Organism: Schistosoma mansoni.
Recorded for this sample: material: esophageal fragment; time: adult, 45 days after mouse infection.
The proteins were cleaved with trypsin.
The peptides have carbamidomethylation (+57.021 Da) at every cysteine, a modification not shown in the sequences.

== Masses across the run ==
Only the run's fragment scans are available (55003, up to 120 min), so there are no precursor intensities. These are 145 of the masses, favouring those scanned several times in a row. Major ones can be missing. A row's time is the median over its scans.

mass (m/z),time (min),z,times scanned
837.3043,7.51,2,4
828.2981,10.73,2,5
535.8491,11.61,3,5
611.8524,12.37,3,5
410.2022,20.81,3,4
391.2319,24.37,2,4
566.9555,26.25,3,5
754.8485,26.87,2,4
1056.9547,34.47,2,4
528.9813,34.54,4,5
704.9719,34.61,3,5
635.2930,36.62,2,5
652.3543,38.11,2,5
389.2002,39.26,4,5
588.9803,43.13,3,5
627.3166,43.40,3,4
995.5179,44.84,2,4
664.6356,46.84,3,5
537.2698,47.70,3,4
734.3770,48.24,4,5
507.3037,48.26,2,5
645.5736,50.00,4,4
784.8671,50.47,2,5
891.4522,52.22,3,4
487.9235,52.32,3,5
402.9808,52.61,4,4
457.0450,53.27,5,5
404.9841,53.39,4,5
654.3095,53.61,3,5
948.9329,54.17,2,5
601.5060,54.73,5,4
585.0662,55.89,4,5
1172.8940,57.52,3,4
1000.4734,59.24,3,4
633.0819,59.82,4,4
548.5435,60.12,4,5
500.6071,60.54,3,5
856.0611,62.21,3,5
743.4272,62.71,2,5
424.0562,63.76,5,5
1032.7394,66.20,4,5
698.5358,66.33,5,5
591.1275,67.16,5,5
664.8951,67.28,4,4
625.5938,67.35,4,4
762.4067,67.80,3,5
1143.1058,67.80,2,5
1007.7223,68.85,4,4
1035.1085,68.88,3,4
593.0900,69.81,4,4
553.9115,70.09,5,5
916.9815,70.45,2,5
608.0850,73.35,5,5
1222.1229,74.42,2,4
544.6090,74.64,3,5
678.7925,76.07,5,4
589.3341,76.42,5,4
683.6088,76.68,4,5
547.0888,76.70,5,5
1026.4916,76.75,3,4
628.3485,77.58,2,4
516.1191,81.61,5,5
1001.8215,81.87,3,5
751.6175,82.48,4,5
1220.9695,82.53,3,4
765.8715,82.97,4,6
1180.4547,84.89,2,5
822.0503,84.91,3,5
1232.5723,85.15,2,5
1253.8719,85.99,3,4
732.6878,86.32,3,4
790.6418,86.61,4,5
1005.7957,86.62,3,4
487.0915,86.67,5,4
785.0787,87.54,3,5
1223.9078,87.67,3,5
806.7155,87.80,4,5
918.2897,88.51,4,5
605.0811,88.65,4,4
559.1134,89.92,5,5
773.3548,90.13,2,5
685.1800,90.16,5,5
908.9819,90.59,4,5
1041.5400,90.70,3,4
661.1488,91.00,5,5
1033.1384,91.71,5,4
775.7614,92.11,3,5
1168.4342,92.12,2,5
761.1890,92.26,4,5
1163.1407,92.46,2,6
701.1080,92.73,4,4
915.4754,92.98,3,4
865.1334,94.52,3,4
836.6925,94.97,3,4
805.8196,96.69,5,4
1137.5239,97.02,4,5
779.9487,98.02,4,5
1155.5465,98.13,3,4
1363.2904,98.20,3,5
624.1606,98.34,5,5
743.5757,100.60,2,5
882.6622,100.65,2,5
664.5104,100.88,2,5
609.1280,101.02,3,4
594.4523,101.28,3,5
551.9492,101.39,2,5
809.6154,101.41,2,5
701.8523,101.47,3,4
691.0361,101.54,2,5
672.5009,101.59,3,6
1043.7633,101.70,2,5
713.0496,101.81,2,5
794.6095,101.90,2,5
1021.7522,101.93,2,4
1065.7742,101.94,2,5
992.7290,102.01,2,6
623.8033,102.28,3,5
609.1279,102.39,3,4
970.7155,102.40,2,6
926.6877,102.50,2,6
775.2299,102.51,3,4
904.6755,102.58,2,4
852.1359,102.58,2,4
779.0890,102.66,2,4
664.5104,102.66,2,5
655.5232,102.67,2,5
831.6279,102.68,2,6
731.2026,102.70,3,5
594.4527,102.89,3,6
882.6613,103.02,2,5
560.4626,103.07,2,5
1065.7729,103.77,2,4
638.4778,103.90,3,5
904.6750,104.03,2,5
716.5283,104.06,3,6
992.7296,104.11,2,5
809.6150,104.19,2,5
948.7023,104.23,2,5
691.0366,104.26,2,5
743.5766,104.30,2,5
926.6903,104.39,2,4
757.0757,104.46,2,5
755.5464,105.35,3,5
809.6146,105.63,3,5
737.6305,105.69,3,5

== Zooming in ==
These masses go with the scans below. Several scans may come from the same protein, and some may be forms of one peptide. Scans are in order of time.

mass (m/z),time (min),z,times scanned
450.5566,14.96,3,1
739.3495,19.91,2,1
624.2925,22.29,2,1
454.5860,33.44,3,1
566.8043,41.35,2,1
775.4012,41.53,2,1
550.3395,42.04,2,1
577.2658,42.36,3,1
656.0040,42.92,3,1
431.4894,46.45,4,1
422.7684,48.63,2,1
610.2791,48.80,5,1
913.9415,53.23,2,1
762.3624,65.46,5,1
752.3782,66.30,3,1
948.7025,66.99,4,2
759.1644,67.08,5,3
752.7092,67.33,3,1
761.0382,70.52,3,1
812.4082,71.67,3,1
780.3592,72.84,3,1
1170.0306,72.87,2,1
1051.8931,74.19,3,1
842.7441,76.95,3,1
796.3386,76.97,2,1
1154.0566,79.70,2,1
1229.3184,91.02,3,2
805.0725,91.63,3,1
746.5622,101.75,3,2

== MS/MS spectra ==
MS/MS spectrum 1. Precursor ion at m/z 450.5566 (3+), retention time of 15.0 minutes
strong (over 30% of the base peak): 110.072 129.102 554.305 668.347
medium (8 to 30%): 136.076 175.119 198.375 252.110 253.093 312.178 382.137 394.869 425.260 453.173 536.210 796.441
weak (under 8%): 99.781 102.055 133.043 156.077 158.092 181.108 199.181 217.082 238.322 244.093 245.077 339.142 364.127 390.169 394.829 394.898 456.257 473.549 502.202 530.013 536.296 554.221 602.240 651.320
Putative IDs: {"HDEATKNELHR": "99%"}
Protein: Rho GTPase (Rho1, Q9XZG7)
Identified fragments: 102.055 imm(E), 110.072 imm(H), 158.092 y(1)-NH3, 175.119 y(1), 217.082 internal DE-CO, 244.093 internal NE, 245.077 internal DE, 253.093 b(2), 312.178 y(2), 364.127 b(3)-H2O, 382.137 b(3), 390.169 b(7)-NH3^2, 425.260 y(3), 453.173 b(4), 536.210 b(5)-H2O, 536.296 y(4)-H2O, 554.221 b(5), 554.305 y(4), 651.320 y(5)-NH3, 668.347 y(5), 796.441 y(6)

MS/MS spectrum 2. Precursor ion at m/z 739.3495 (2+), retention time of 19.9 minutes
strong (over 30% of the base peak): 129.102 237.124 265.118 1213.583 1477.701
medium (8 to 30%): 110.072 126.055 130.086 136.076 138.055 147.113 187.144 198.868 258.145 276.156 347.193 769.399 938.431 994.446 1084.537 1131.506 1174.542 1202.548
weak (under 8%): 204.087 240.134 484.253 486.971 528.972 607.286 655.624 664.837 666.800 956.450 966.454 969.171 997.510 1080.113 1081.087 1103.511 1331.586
Putative IDs: {"TYESLDREHAEK": "99%"}
Protein: Reticulocalbin-3 (A0A3Q0KJY8)
Identified fragments: 110.072 imm(H), 129.102 y(1)-H2O, 130.086 y(1)-NH3, 136.076 imm(Y), 147.113 y(1), 237.124 a(2), 258.145 y(2)-H2O, 265.118 b(2), 276.156 y(2), 347.193 y(3), 484.253 y(4), 607.286 y(10)^2, 769.399 y(6), 966.454 a(8), 994.446 b(8), 997.510 y(8), 1084.537 y(9), 1103.511 a(9), 1131.506 b(9), 1174.542 a(10), 1202.548 b(10), 1213.583 y(10), 1331.586 b(11), 1477.701 parent

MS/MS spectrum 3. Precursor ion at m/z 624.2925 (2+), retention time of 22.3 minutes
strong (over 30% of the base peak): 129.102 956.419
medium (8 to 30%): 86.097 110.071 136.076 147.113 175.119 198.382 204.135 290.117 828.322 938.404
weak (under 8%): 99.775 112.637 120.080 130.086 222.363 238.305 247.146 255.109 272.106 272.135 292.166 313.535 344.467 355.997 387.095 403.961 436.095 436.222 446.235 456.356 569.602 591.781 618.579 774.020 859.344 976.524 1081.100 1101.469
Putative IDs: unidentified

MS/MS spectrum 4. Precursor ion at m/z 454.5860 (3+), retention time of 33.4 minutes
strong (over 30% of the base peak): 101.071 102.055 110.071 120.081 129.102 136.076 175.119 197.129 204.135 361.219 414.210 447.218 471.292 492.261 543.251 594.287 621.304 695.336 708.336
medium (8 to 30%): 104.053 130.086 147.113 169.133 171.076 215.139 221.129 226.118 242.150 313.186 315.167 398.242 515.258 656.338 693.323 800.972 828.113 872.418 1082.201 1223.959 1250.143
Putative IDs: {"TKQLPVTFNEGK": "99%"}
Protein: Rho GTPase (Rho1, Q9XZG7)
Identified fragments: 101.071 imm(Q), 102.055 imm(E), 120.081 imm(F), 129.102 y(1)-H2O, 130.086 y(1)-NH3, 147.113 y(1), 204.135 y(2), 315.167 y(3)-H2O, 447.218 y(4), 471.292 b(4), 594.287 y(5), 695.336 y(6)

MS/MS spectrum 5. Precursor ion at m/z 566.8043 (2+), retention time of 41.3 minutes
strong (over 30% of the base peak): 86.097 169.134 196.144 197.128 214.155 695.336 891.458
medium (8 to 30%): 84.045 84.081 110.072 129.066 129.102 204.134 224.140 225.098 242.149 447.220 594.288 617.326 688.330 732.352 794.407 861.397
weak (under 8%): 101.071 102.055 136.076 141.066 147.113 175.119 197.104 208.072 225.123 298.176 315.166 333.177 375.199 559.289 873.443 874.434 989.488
Relative to scan 4, the neutral mass is about 229.14 Da lighter. Recurring here: scan 4's y(1), y(2), y(4), y(5) and y(6). Shifted by that mass: that scan's b(4) to 242.149 (b(2) here).
Putative IDs: {"QLPVTFNEGK": "99%"}
Protein: Rho GTPase (Rho1, Q9XZG7)
Identified fragments: 84.045 imm(E-H2O), 84.081 imm(K-NH3), 86.097 imm(L/I), 101.071 a(1), 102.055 imm(E), 129.102 y(1)-H2O, 147.113 y(1), 169.134 internal PV-CO, 197.128 internal PV, 204.134 y(2), 214.155 a(2), 224.140 b(2)-H2O, 225.123 b(2)-NH3, 242.149 b(2), 298.176 internal PVT, 315.166 y(3)-H2O, 333.177 y(3), 447.220 y(4), 559.289 internal PVTFN, 594.288 y(5), 688.330 internal PVTFNE, 695.336 y(6), 794.407 y(7), 873.443 y(8)-H2O, 874.434 y(8)-NH3, 891.458 y(8)
Probable co-eluting peptide: SHIQELKEDLEAER, charge 3, m/z 566.29; its peaks: 175.119 y(1), 225.098 b(2), 375.199 y(3), 617.326 y(5), 732.352 y(6), 861.397 y(7), 989.488 y(8)

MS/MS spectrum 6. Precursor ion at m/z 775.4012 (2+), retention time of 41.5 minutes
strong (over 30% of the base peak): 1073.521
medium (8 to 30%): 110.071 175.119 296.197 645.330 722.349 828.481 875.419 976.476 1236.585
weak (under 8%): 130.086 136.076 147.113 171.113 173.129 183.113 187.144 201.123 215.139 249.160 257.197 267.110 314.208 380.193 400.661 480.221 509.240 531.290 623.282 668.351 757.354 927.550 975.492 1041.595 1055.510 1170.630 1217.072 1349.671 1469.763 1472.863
Putative IDs: {"VTIYPTTENGAIDR": "90%"}
Protein: cGMP-dependent protein kinase (A0A3Q0KI04)
Identified fragments: 136.076 imm(Y), 173.129 a(2), 175.119 y(1), 183.113 b(2)-H2O, 187.144 internal TI-CO, 201.123 b(2), 215.139 internal TI, 296.197 b(3)-H2O, 314.208 b(3), 480.221 y(9)-NH3^2, 531.290 y(5), 645.330 y(6), 757.354 y(7)-NH3, 875.419 y(8), 976.476 y(9), 1055.510 y(10)-H2O, 1073.521 y(10), 1236.585 y(11), 1349.671 y(12)

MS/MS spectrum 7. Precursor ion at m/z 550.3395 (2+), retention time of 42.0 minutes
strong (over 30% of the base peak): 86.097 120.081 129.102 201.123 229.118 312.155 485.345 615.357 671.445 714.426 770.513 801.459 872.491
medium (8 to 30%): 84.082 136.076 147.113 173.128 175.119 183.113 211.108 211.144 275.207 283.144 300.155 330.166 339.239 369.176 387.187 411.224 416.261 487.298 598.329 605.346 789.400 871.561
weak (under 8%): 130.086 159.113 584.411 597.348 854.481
Putative IDs: {"[+42.0106]-SVTVSVPLKK": "99%"}
Protein: Linker histone H1 (G4LZC4)
Identified fragments: 84.082 imm(K-NH3), 86.097 imm(L/I), 129.102 y(1)-H2O, 130.086 y(1)-NH3, 147.113 y(1), 201.123 a(2), 211.108 b(2)-H2O, 211.144 internal PL, 229.118 b(2), 275.207 y(2), 312.155 b(3)-H2O, 330.166 b(3), 339.239 internal PLK, 411.224 b(4)-H2O, 485.345 y(4), 584.411 y(5), 671.445 y(6), 770.513 y(7), 871.561 y(8)
Probable co-eluting peptide: DLASVQALQR, charge 2, m/z 550.81; its peaks: 175.119 y(1), 300.155 b(3), 387.187 b(4), 416.261 y(3), 487.298 y(4), 615.357 y(5), 714.426 y(6), 801.459 y(7), 872.491 y(8)

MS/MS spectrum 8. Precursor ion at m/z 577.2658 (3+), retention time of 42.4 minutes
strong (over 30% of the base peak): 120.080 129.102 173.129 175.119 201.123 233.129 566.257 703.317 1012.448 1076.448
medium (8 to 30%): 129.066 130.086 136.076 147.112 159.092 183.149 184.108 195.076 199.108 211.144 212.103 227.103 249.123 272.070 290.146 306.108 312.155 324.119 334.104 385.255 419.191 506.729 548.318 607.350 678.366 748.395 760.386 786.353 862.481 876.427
Putative IDs: {"NPESILPEM[+15.9949]HFEDR": "99%"}
Protein: Reticulocalbin-3 (A0A3Q0KJY8)
Identified fragments: 120.080 imm(F), 175.119 y(1), 184.108 a(2), 195.076 b(2)-NH3, 212.103 b(2), 290.146 y(2), 324.119 b(3)-NH3, 419.191 y(3), 566.257 y(4), 703.317 y(5), 786.353 y(6)-CH4SO, 1012.448 y(8)-CH4SO, 1076.448 y(8)

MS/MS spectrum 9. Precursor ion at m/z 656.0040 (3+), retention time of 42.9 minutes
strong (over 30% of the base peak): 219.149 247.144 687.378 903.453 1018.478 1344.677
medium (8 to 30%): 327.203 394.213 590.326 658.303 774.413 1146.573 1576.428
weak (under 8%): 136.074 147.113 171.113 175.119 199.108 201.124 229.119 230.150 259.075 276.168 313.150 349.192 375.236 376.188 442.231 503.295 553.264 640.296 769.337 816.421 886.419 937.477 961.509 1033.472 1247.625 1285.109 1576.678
Putative IDs: {"FVFVEPTKDSEPSQVTR": "99%"}
Protein: Putative 4-hydroxyphenylpyruvate dioxygenase (A0A5K4E9B3)
Identified fragments: 171.113 internal PT-CO, 175.119 y(1), 199.108 internal PT, 201.124 internal VT, 219.149 a(2), 229.119 internal VE, 230.150 internal TK, 247.144 b(2), 276.168 y(2), 313.150 internal PSQ, 327.203 internal PTK, 375.236 y(3), 376.188 internal FVE, 394.213 b(3), 442.231 internal PTKD, 503.295 y(4), 590.326 y(5), 658.303 internal PTKDSE, 687.378 y(6), 816.421 y(7), 886.419 y(8)-NH3, 903.453 y(8), 1018.478 y(9), 1146.573 y(10), 1247.625 y(11), 1344.677 y(12)

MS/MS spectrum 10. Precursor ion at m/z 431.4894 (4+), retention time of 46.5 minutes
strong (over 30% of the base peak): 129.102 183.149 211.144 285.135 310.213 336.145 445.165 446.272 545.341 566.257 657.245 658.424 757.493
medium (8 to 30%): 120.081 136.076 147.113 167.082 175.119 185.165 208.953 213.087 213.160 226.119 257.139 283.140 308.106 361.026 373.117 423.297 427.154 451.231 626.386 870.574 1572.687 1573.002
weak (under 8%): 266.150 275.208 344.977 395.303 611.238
Putative IDs: {"HFCPDVPIVLVGNKK": "99%"}
Protein: Rho GTPase (Rho1, Q9XZG7)
Identified fragments: 120.081 imm(F), 129.102 y(1)-H2O, 147.113 y(1), 183.149 internal PI-CO, 185.165 internal IV-CO, 211.144 internal PI, 213.087 internal PD, 213.160 internal IV, 257.139 a(2), 275.208 y(2), 285.135 b(2), 308.106 internal FC, 310.213 internal VPI, 373.117 internal CPD, 423.297 internal PIVL, 427.154 b(3)-H2O, 445.165 b(3), 446.272 y(4), 545.341 y(5), 657.245 b(5), 658.424 y(6), 757.493 y(7), 870.574 y(8)

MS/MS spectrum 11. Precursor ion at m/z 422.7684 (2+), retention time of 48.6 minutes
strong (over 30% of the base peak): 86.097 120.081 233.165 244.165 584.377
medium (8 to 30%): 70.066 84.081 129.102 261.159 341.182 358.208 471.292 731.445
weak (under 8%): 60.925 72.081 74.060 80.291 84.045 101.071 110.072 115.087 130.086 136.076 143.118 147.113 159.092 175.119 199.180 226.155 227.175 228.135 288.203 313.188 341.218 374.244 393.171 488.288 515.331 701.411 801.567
Putative IDs: {"LFILNPK": "99%"}
Protein: non-specific serine/threonine protein kinase (G4VIN1)
Identified fragments: 70.066 imm(P), 84.081 imm(K-NH3), 86.097 imm(L/I), 120.081 imm(F), 129.102 y(1)-H2O, 130.086 y(1)-NH3, 147.113 y(1), 199.180 internal IL-CO, 226.155 y(2)-H2O, 227.175 internal IL, 228.135 internal LN, 233.165 a(2), 244.165 y(2), 261.159 b(2), 341.182 y(3)-NH3, 341.218 internal ILN, 358.208 y(3), 374.244 b(3), 471.292 y(4), 488.288 internal FILN, 584.377 y(5), 731.445 y(6)

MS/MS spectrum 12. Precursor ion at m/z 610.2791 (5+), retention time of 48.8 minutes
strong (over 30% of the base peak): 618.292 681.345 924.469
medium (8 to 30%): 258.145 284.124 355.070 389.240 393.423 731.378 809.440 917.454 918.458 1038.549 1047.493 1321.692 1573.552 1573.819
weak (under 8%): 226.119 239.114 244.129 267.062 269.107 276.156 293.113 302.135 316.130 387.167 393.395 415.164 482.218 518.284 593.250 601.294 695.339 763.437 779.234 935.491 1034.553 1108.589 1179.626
Putative IDs: {"NADMHEDM[+15.9949]QETAVHTAAAALDKYEIEK": "55%", "NADM[+15.9949]HEDMQETAVHTAAAALDKYEIEK": "35%"}
The fragments leave the site open.
Protein: Probable dynein light chain (Q94748)
Identified fragments for the leading candidate: 226.119 internal TAA-H2O, 244.129 internal TAA, 258.145 y(2)-H2O, 276.156 y(2), 389.240 y(3), 518.284 y(4), 681.345 y(5), 809.440 y(6), 924.469 y(7), 1108.589 y(9), 1179.626 y(10), 1321.692 y(12)
Probable co-eluting peptide: ATEWLPGMEGK, charge 2, m/z 609.80; its peaks: 302.135 b(3), 601.294 b(5), 618.292 y(6), 731.378 y(7), 917.454 y(8)

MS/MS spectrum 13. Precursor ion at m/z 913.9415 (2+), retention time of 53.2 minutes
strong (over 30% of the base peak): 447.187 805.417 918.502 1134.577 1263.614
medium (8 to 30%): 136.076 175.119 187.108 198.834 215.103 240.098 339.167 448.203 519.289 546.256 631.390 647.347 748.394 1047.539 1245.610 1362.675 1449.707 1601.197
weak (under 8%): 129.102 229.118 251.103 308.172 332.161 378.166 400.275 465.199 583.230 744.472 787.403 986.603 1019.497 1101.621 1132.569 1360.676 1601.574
Putative IDs: {"DVYSVESELGTGASGTVR": "99%"}
Protein: non-specific serine/threonine protein kinase (G4VIN1)
Identified fragments: 136.076 imm(Y), 175.119 y(1), 187.108 a(2), 215.103 b(2), 229.118 internal VE, 251.103 internal YS, 378.166 b(3), 447.187 b(4)-H2O, 465.199 b(4), 519.289 y(5), 546.256 b(5)-H2O, 647.347 y(7), 748.394 y(8), 787.403 y(9)-H2O, 805.417 y(9), 918.502 y(10), 1047.539 y(11), 1134.577 y(12), 1245.610 y(13)-H2O, 1263.614 y(13), 1362.675 y(14), 1449.707 y(15)

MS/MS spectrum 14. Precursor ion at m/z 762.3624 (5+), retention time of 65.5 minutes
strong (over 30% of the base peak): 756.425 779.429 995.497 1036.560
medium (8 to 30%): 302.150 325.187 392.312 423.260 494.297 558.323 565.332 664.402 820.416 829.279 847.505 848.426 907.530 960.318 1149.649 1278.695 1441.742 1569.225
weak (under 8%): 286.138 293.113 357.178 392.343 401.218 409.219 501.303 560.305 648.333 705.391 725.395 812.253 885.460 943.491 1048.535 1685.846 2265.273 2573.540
Putative IDs: {"NADM[+15.9949]HEDMQETAVHTAAAALDKYEIEKDVAAYIK": "90%"}
Protein: Probable dynein light chain (Q94748)
Identified fragments: 286.138 internal DVA, 293.113 internal YE, 357.178 internal DVAA, 409.219 internal TAVH, 423.260 y(3), 494.297 y(4), 565.332 y(5), 664.402 y(6), 779.429 y(7), 812.253 b(7)-NH3, 829.279 b(7), 907.530 y(8), 960.318 b(8), 1036.560 y(9), 1149.649 y(10), 1278.695 y(11), 1441.742 y(12)

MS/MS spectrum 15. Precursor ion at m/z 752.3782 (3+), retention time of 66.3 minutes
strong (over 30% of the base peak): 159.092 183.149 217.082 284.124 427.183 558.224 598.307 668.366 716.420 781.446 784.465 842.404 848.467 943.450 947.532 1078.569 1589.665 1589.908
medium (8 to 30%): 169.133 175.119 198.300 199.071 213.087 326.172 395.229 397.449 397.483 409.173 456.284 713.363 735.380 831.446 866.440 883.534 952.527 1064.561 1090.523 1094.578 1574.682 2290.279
Putative IDs: {"KVDLPDIPADTFTENGFTFK": "90%"}
Protein: Dihydrofolate reductase (DHFR, G4VJD6)
Identified fragments: 284.124 internal PAD, 326.172 b(3)-NH3, 395.229 y(3), 456.284 b(4), 668.366 b(6), 713.363 y(6), 781.446 b(7), 842.404 y(7), 943.450 y(8), 1064.561 b(10), 1090.523 y(9)

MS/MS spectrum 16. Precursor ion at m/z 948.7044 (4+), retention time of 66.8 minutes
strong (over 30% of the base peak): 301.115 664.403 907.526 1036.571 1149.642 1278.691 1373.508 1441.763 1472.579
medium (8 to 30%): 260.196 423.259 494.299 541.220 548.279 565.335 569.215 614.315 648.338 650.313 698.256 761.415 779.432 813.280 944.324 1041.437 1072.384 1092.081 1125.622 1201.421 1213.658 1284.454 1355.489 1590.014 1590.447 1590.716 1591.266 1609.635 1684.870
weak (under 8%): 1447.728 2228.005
Compared with scan 14, the neutral mass is about 15.99 Da lighter. Shared peaks include scan 14's y(5), y(6), y(7), y(8), y(9), y(10), y(11) and y(12). Shifted by that mass: scan 14's b(7) to 813.280, b(8) to 944.324.
Putative IDs: {"NADMHEDMQETAVHTAAAALDKYEIEKDVAAYIK": "99%"}
Protein: Probable dynein light chain (Q94748)
Identified fragments: 260.196 y(2), 301.115 b(3), 423.259 y(3), 494.299 y(4), 541.220 a(5), 565.335 y(5), 569.215 b(5), 664.403 y(6), 698.256 b(6), 761.415 y(7)-H2O, 779.432 y(7), 813.280 b(7), 907.526 y(8), 944.324 b(8), 1036.571 y(9), 1072.384 b(9), 1092.081 y(20)^2, 1149.642 y(10), 1201.421 b(10), 1278.691 y(11), 1284.454 b(11)-H2O, 1355.489 b(12)-H2O, 1373.508 b(12), 1441.763 y(12), 1472.579 b(13), 1609.635 b(14), 1684.870 y(14)

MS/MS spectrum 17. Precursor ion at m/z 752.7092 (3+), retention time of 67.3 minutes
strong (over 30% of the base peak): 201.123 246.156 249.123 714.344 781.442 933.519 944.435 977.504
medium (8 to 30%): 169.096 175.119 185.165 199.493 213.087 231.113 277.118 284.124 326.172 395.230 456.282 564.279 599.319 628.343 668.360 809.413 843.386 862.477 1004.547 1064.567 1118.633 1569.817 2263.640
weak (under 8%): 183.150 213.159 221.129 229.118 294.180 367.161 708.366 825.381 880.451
Compared with scan 15, the neutral mass is about 0.99 Da heavier. The peaks in common include scan 15's b(4), b(6), b(7), b(10) and y(3). Moved by the same mass: scan 15's y(6) to 714.344, y(7) to 843.386, y(8) to 944.435.
Putative IDs: {"KVDLPDIPADTFTEN[+0.9840]GFTFK": "99%"}
Protein: Dihydrofolate reductase (DHFR, G4VJD6)
Identified fragments: 284.124 internal PAD, 294.180 y(2), 326.172 b(3)-NH3, 395.230 y(3), 456.282 b(4), 599.319 y(5), 668.360 b(6), 714.344 y(6), 781.442 b(7), 825.381 y(7)-H2O, 843.386 y(7), 944.435 y(8), 1064.567 b(10)

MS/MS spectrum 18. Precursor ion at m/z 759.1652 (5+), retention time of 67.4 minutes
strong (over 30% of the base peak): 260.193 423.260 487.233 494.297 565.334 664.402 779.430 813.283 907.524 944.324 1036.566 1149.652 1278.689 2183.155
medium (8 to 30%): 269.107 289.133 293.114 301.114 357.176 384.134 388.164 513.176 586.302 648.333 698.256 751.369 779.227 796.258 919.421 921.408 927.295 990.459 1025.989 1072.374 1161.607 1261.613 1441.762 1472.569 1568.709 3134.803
The same neutral mass as scan 16, in a different charge state. Recurring here: that scan's y(5), y(6), y(7), y(8), y(9), y(10), y(11) and y(12).
Putative IDs: {"NADMHEDMQETAVHTAAAALDKYEIEKDVAAYIK": "99%"}
Protein: Probable dynein light chain (Q94748)
Identified fragments: 260.193 y(2), 269.107 internal MH, 293.114 internal YE, 301.114 b(3), 357.176 internal DVAA, 384.134 internal DMH, 423.260 y(3), 494.297 y(4), 513.176 internal DMHE, 565.334 y(5), 664.402 y(6), 698.256 b(6), 779.430 y(7), 796.258 b(7)-NH3, 813.283 b(7), 907.524 y(8), 919.421 b(25)^3, 927.295 b(8)-NH3, 944.324 b(8), 1036.566 y(9), 1072.374 b(9), 1149.652 y(10), 1278.689 y(11), 1441.762 y(12), 1472.569 b(13), 2183.155 y(20)

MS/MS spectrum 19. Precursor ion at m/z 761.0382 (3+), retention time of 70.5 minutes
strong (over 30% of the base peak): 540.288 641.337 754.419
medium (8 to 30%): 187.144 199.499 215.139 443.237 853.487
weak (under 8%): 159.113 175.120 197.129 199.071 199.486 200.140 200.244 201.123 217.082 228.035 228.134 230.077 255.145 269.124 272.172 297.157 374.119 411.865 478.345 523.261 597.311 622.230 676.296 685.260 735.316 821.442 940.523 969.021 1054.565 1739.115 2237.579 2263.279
Putative IDs: {"LTDEEFYSELNSVITPGNPR": "99%"}
Protein: non-specific serine/threonine protein kinase (G4VIN1)
Identified fragments: 175.120 y(1), 187.144 a(2), 197.129 b(2)-H2O, 199.071 internal TD-H2O, 200.140 internal LN-CO, 215.139 b(2), 217.082 internal TD, 228.134 internal LN, 255.145 y(2)-NH3, 269.124 internal PGN, 272.172 y(2), 374.119 internal DEE, 443.237 y(4), 523.261 y(5)-NH3, 540.288 y(5), 641.337 y(6), 735.316 b(6), 754.419 y(7), 853.487 y(8), 940.523 y(9), 1054.565 y(10)

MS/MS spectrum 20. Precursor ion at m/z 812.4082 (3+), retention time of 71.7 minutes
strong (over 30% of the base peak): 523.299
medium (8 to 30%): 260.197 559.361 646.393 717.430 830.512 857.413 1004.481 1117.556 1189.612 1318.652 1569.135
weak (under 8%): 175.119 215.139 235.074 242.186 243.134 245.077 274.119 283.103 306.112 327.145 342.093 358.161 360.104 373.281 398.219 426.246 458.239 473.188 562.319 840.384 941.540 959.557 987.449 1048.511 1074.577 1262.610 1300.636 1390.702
Putative IDs: {"KIDTNNNGFIEDDELASWILK": "99%"}
Protein: Reticulocalbin-3 (A0A3Q0KJY8)
Identified fragments: 215.139 internal IE-CO, 242.186 b(2), 243.134 internal IE, 245.077 internal ED, 260.197 y(2), 274.119 internal SW, 342.093 internal EDD-H2O, 358.161 internal IED, 360.104 internal EDD, 373.281 y(3), 458.239 internal LASW, 473.188 internal IEDD, 559.361 y(4), 646.393 y(5), 717.430 y(6), 830.512 y(7), 840.384 b(8)-NH3, 857.413 b(8), 941.540 y(8)-H2O, 959.557 y(8), 987.449 b(9)-NH3, 1004.481 b(9), 1074.577 y(9), 1117.556 b(10), 1189.612 y(10), 1300.636 y(11)-H2O, 1318.652 y(11)
Probable co-eluting peptide: M[+15.9949]SAEIEELKKDVEDLESSLQK, charge 3, m/z 813.07; its peaks: 235.074 b(2), 306.112 b(3), 562.319 y(5), 1048.511 y(9), 1262.610 y(11), 1390.702 y(12)

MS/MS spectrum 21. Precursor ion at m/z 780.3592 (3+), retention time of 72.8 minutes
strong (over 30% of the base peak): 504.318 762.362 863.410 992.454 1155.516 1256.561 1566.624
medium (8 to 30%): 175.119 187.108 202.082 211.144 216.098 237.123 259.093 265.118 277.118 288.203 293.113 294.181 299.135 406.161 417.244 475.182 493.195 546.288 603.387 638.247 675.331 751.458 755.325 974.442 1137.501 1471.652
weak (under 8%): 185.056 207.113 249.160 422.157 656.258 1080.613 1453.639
Putative IDs: {"VSFEEYISQTYETSEEELR": "99%"}
Protein: Reticulocalbin-3 (A0A3Q0KJY8)
Identified fragments: 175.119 y(1), 187.108 b(2), 216.098 internal SQ, 237.123 internal TY-CO, 259.093 internal EE, 265.118 internal TY, 277.118 internal FE, 288.203 y(2), 293.113 internal EY, 406.161 internal FEE, 417.244 y(3), 422.157 internal EEY, 493.195 internal SFEE, 546.288 y(4), 675.331 y(5), 755.325 b(6), 762.362 y(6), 863.410 y(7), 974.442 y(8)-H2O, 992.454 y(8), 1137.501 y(9)-H2O, 1155.516 y(9), 1256.561 y(10), 1453.639 y(12)-H2O, 1471.652 y(12)

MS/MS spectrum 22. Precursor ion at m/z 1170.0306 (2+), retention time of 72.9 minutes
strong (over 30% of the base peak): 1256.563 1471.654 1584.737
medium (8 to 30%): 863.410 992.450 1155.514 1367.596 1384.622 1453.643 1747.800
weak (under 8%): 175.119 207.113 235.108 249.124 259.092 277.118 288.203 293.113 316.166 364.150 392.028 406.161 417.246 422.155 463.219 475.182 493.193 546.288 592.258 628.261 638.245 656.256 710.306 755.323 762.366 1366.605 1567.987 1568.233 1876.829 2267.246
The same neutral mass as scan 21, in a different charge state and at about the same time. Shared peaks include scan 21's y(3), y(4), y(6), y(7), y(8), y(9), y(10) and y(12).
Putative IDs: {"VSFEEYISQTYETSEEELR": "99%"}
Protein: Reticulocalbin-3 (A0A3Q0KJY8)
Identified fragments: 175.119 y(1), 207.113 internal SF-CO, 235.108 internal SF, 249.124 internal FE-CO, 259.092 internal EE, 277.118 internal FE, 288.203 y(2), 293.113 internal EY, 316.166 b(3)-H2O, 364.150 internal SFE, 406.161 internal FEE, 417.246 y(3), 422.155 internal EEY, 463.219 b(4), 493.193 internal SFEE, 546.288 y(4), 592.258 b(5), 755.323 b(6), 762.366 y(6), 863.410 y(7), 992.450 y(8), 1155.514 y(9), 1256.563 y(10), 1366.605 y(11)-H2O, 1367.596 y(11)-NH3, 1384.622 y(11), 1453.643 y(12)-H2O, 1471.654 y(12), 1584.737 y(13), 1747.800 y(14), 1876.829 y(15)

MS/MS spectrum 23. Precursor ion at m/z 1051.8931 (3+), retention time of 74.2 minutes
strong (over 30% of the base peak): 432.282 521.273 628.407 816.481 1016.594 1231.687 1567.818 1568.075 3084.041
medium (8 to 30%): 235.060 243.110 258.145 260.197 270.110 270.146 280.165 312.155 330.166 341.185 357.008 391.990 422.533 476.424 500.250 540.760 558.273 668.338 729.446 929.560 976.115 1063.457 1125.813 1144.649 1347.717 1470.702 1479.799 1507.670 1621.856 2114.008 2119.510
Putative IDs: {"ISELSGLLDKYQSVFNQSQSLSTPVTAIK": "90%"}
Protein: cGMP-dependent protein kinase (A0A3Q0KI04)
Identified fragments: 243.110 internal NQ, 258.145 internal LSG, 260.197 y(2), 312.155 b(3)-H2O, 330.166 b(3), 432.282 y(4), 628.407 y(6), 729.446 y(7), 816.481 y(8), 929.560 y(9), 1016.594 y(10), 1144.649 y(11), 1231.687 y(12), 1347.717 b(12)

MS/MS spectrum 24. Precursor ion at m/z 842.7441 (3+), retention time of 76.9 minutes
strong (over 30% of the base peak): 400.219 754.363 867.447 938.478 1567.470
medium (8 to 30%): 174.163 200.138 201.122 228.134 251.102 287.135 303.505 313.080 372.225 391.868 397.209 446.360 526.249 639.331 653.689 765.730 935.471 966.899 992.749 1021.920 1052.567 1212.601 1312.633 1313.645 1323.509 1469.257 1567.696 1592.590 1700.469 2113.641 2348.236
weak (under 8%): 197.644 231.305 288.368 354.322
Putative IDs: {"TANIIATEDEGVTCLALDLESYK": "90%"}
Protein: cGMP-dependent protein kinase (A0A3Q0KI04)
Identified fragments: 287.135 b(3), 372.225 a(4), 397.209 y(3), 400.219 b(4), 526.249 y(4), 639.331 y(5), 754.363 y(6), 867.447 y(7), 938.478 y(8), 1312.633 y(11), 1313.645 y(11)+i

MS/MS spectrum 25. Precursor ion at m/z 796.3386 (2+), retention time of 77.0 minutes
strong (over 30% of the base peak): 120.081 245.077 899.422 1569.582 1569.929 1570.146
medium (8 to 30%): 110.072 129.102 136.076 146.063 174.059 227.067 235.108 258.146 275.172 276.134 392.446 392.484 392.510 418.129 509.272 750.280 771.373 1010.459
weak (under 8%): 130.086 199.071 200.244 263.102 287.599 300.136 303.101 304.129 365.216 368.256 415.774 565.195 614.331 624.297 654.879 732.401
Putative IDs: {"[+42.0106]-MEDFQGAFDSFQK": "99%"}
Protein: Transmembrane protein (A0A5K4F4A3)
Identified fragments: 120.081 imm(F), 129.102 y(1)-H2O, 130.086 y(1)-NH3, 146.063 a(1), 174.059 b(1), 227.067 internal ED-H2O, 235.108 internal SF, 245.077 internal ED, 258.146 y(2)-NH3, 263.102 internal DF, 275.172 y(2), 276.134 internal FQ, 303.101 b(2), 418.129 b(3), 509.272 y(4), 565.195 b(4), 624.297 y(5), 750.280 b(6), 771.373 y(6), 899.422 y(8), 1010.459 y(9)-NH3

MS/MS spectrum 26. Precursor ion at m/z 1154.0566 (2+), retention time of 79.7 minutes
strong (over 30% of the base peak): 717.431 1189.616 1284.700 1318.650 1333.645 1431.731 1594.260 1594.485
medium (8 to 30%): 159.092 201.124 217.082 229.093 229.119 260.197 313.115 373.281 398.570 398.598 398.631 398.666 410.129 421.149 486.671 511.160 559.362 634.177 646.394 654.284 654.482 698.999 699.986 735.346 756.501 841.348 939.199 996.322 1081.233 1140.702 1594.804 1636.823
Compared with scan 20, this peptide measures about 128.10 Da lighter. Recurring here: scan 20's y(2), y(3), y(4), y(5), y(6), y(10) and y(11).
Putative IDs: {"IDTNNNGFIEDDELASWILK": "90%"}
Protein: Reticulocalbin-3 (A0A3Q0KJY8)
Identified fragments: 159.092 imm(W), 201.124 a(2), 217.082 internal DT, 229.093 internal NN, 229.119 b(2), 260.197 y(2), 373.281 y(3), 559.362 y(4), 646.394 y(5), 654.284 b(6)-H2O, 717.431 y(6), 1189.616 y(10), 1318.650 y(11), 1431.731 y(12)

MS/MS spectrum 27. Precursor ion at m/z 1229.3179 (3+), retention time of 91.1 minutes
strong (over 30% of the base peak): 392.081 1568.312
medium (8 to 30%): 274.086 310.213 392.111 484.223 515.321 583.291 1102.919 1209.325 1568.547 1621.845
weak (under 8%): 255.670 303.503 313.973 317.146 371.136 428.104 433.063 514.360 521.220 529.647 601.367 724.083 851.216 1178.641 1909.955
Putative IDs: {"[+42.0106]-ACPLVINKNSVKALAAWWLSNESSLNYVGLTPK": "60%", "another sequence or form": "40%"}
Protein: Quinolinate phosphoribosyltransferase [decarboxylating] (A0A5K4F3X5), if the peptide is right
Identified fragments: 274.086 b(2), 310.213 internal PLV, 371.136 b(3), 484.223 b(4), 515.321 y(5), 583.291 b(5), 1178.641 y(11), 1621.845 y(15)

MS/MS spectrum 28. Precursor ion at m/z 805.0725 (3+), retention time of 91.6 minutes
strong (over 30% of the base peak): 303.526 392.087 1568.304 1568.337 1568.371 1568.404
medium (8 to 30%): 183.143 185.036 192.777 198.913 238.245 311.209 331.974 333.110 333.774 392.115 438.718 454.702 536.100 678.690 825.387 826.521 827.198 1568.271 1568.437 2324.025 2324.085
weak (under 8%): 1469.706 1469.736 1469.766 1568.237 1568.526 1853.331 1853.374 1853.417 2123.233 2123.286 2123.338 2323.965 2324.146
Putative IDs: unidentified

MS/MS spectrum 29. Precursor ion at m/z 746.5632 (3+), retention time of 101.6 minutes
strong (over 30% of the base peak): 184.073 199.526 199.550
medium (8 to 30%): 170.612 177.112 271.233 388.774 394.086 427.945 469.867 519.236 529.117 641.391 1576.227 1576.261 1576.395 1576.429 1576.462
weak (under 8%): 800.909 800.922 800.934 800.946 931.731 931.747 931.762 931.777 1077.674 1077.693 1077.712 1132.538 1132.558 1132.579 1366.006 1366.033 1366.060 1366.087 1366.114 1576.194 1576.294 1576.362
Putative IDs: unknown

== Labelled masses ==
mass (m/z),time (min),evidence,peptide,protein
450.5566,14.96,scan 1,HDEATKNELHR,Rho1
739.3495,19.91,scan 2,TYESLDREHAEK,Reticulocalbin-3 (A0A3Q0KJY8)
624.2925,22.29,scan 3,unassigned,-
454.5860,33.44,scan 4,TKQLPVTFNEGK,Rho1
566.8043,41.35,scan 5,QLPVTFNEGK,Rho1
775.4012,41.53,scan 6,VTIYPTTENGAIDR,cGMP-dependent protein kinase (A0A3Q0KI04)
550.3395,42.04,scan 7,[+42.0106]-SVTVSVPLKK,Linker histone H1 (G4LZC4)
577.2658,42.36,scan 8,NPESILPEM[+15.9949]HFEDR,Reticulocalbin-3 (A0A3Q0KJY8)
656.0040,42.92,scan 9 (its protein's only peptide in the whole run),FVFVEPTKDSEPSQVTR,Putative 4-hydroxyphenylpyruvate dioxygenase (A0A5K4E9B3) (rests on one peptide)
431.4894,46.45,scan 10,HFCPDVPIVLVGNKK,Rho1
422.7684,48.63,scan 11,LFILNPK,non-specific serine/threonine protein kinase (G4VIN1)
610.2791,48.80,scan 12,NADMHEDM[+15.9949]QETAVHTAAAALDKYEIEK (site uncertain),Probable dynein light chain (Q94748)
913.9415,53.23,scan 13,DVYSVESELGTGASGTVR,non-specific serine/threonine protein kinase (G4VIN1)
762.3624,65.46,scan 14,NADM[+15.9949]HEDMQETAVHTAAAALDKYEIEKDVAAYIK,Probable dynein light chain (Q94748)
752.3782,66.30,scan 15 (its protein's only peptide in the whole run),KVDLPDIPADTFTENGFTFK,DHFR (rests on one peptide)
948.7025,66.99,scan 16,NADMHEDMQETAVHTAAAALDKYEIEKDVAAYIK,Probable dynein light chain (Q94748)
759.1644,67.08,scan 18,NADMHEDMQETAVHTAAAALDKYEIEKDVAAYIK,Probable dynein light chain (Q94748)
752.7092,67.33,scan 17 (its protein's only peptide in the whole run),KVDLPDIPADTFTEN[+0.9840]GFTFK,DHFR (rests on one peptide)
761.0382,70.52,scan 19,LTDEEFYSELNSVITPGNPR,non-specific serine/threonine protein kinase (G4VIN1)
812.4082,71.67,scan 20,KIDTNNNGFIEDDELASWILK,Reticulocalbin-3 (A0A3Q0KJY8)
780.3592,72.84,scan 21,VSFEEYISQTYETSEEELR,Reticulocalbin-3 (A0A3Q0KJY8)
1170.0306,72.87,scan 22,VSFEEYISQTYETSEEELR,Reticulocalbin-3 (A0A3Q0KJY8)
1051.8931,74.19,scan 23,ISELSGLLDKYQSVFNQSQSLSTPVTAIK,cGMP-dependent protein kinase (A0A3Q0KI04)
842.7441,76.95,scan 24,TANIIATEDEGVTCLALDLESYK,cGMP-dependent protein kinase (A0A3Q0KI04)
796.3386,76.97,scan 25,[+42.0106]-MEDFQGAFDSFQK,Transmembrane protein (A0A5K4F4A3)
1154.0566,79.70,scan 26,IDTNNNGFIEDDELASWILK,Reticulocalbin-3 (A0A3Q0KJY8)
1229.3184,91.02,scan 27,[+42.0106]-ACPLVINKNSVKALAAWWLSNESSLNYVGLTPK (uncertain),"Quinolinate phosphoribosyltransferase [decarboxylating] (A0A5K4F3X5), if the peptide is right"
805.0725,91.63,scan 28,unassigned,-
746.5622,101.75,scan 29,unassigned,-

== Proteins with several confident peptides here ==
- Scans 1, 4, 5 and 10: 4 peptides of Rho GTPase (Rho1, Q9XZG7). These scans cover residues 106-120 and 124-146 of its 193 residues.
- Scans 2, 8, 20, 21, 22 and 26: 5 peptides of Reticulocalbin-3 (A0A3Q0KJY8). These scans cover residues 30-43, 50-82 and 95-113 of its 281 residues.
- Scans 6, 23 and 24: 3 peptides of cGMP-dependent protein kinase (A0A3Q0KI04). These scans cover residues 30-58, 304-317 and 345-367 of its 715 residues.
- Scans 11, 13 and 19: 3 peptides of non-specific serine/threonine protein kinase (G4VIN1). These scans cover residues 103-109 and 168-205 of its 467 residues.
- Scans 12, 14, 16 and 18: 2 peptides of Probable dynein light chain (Q94748). These scans cover residues 10-43 of its 89 residues.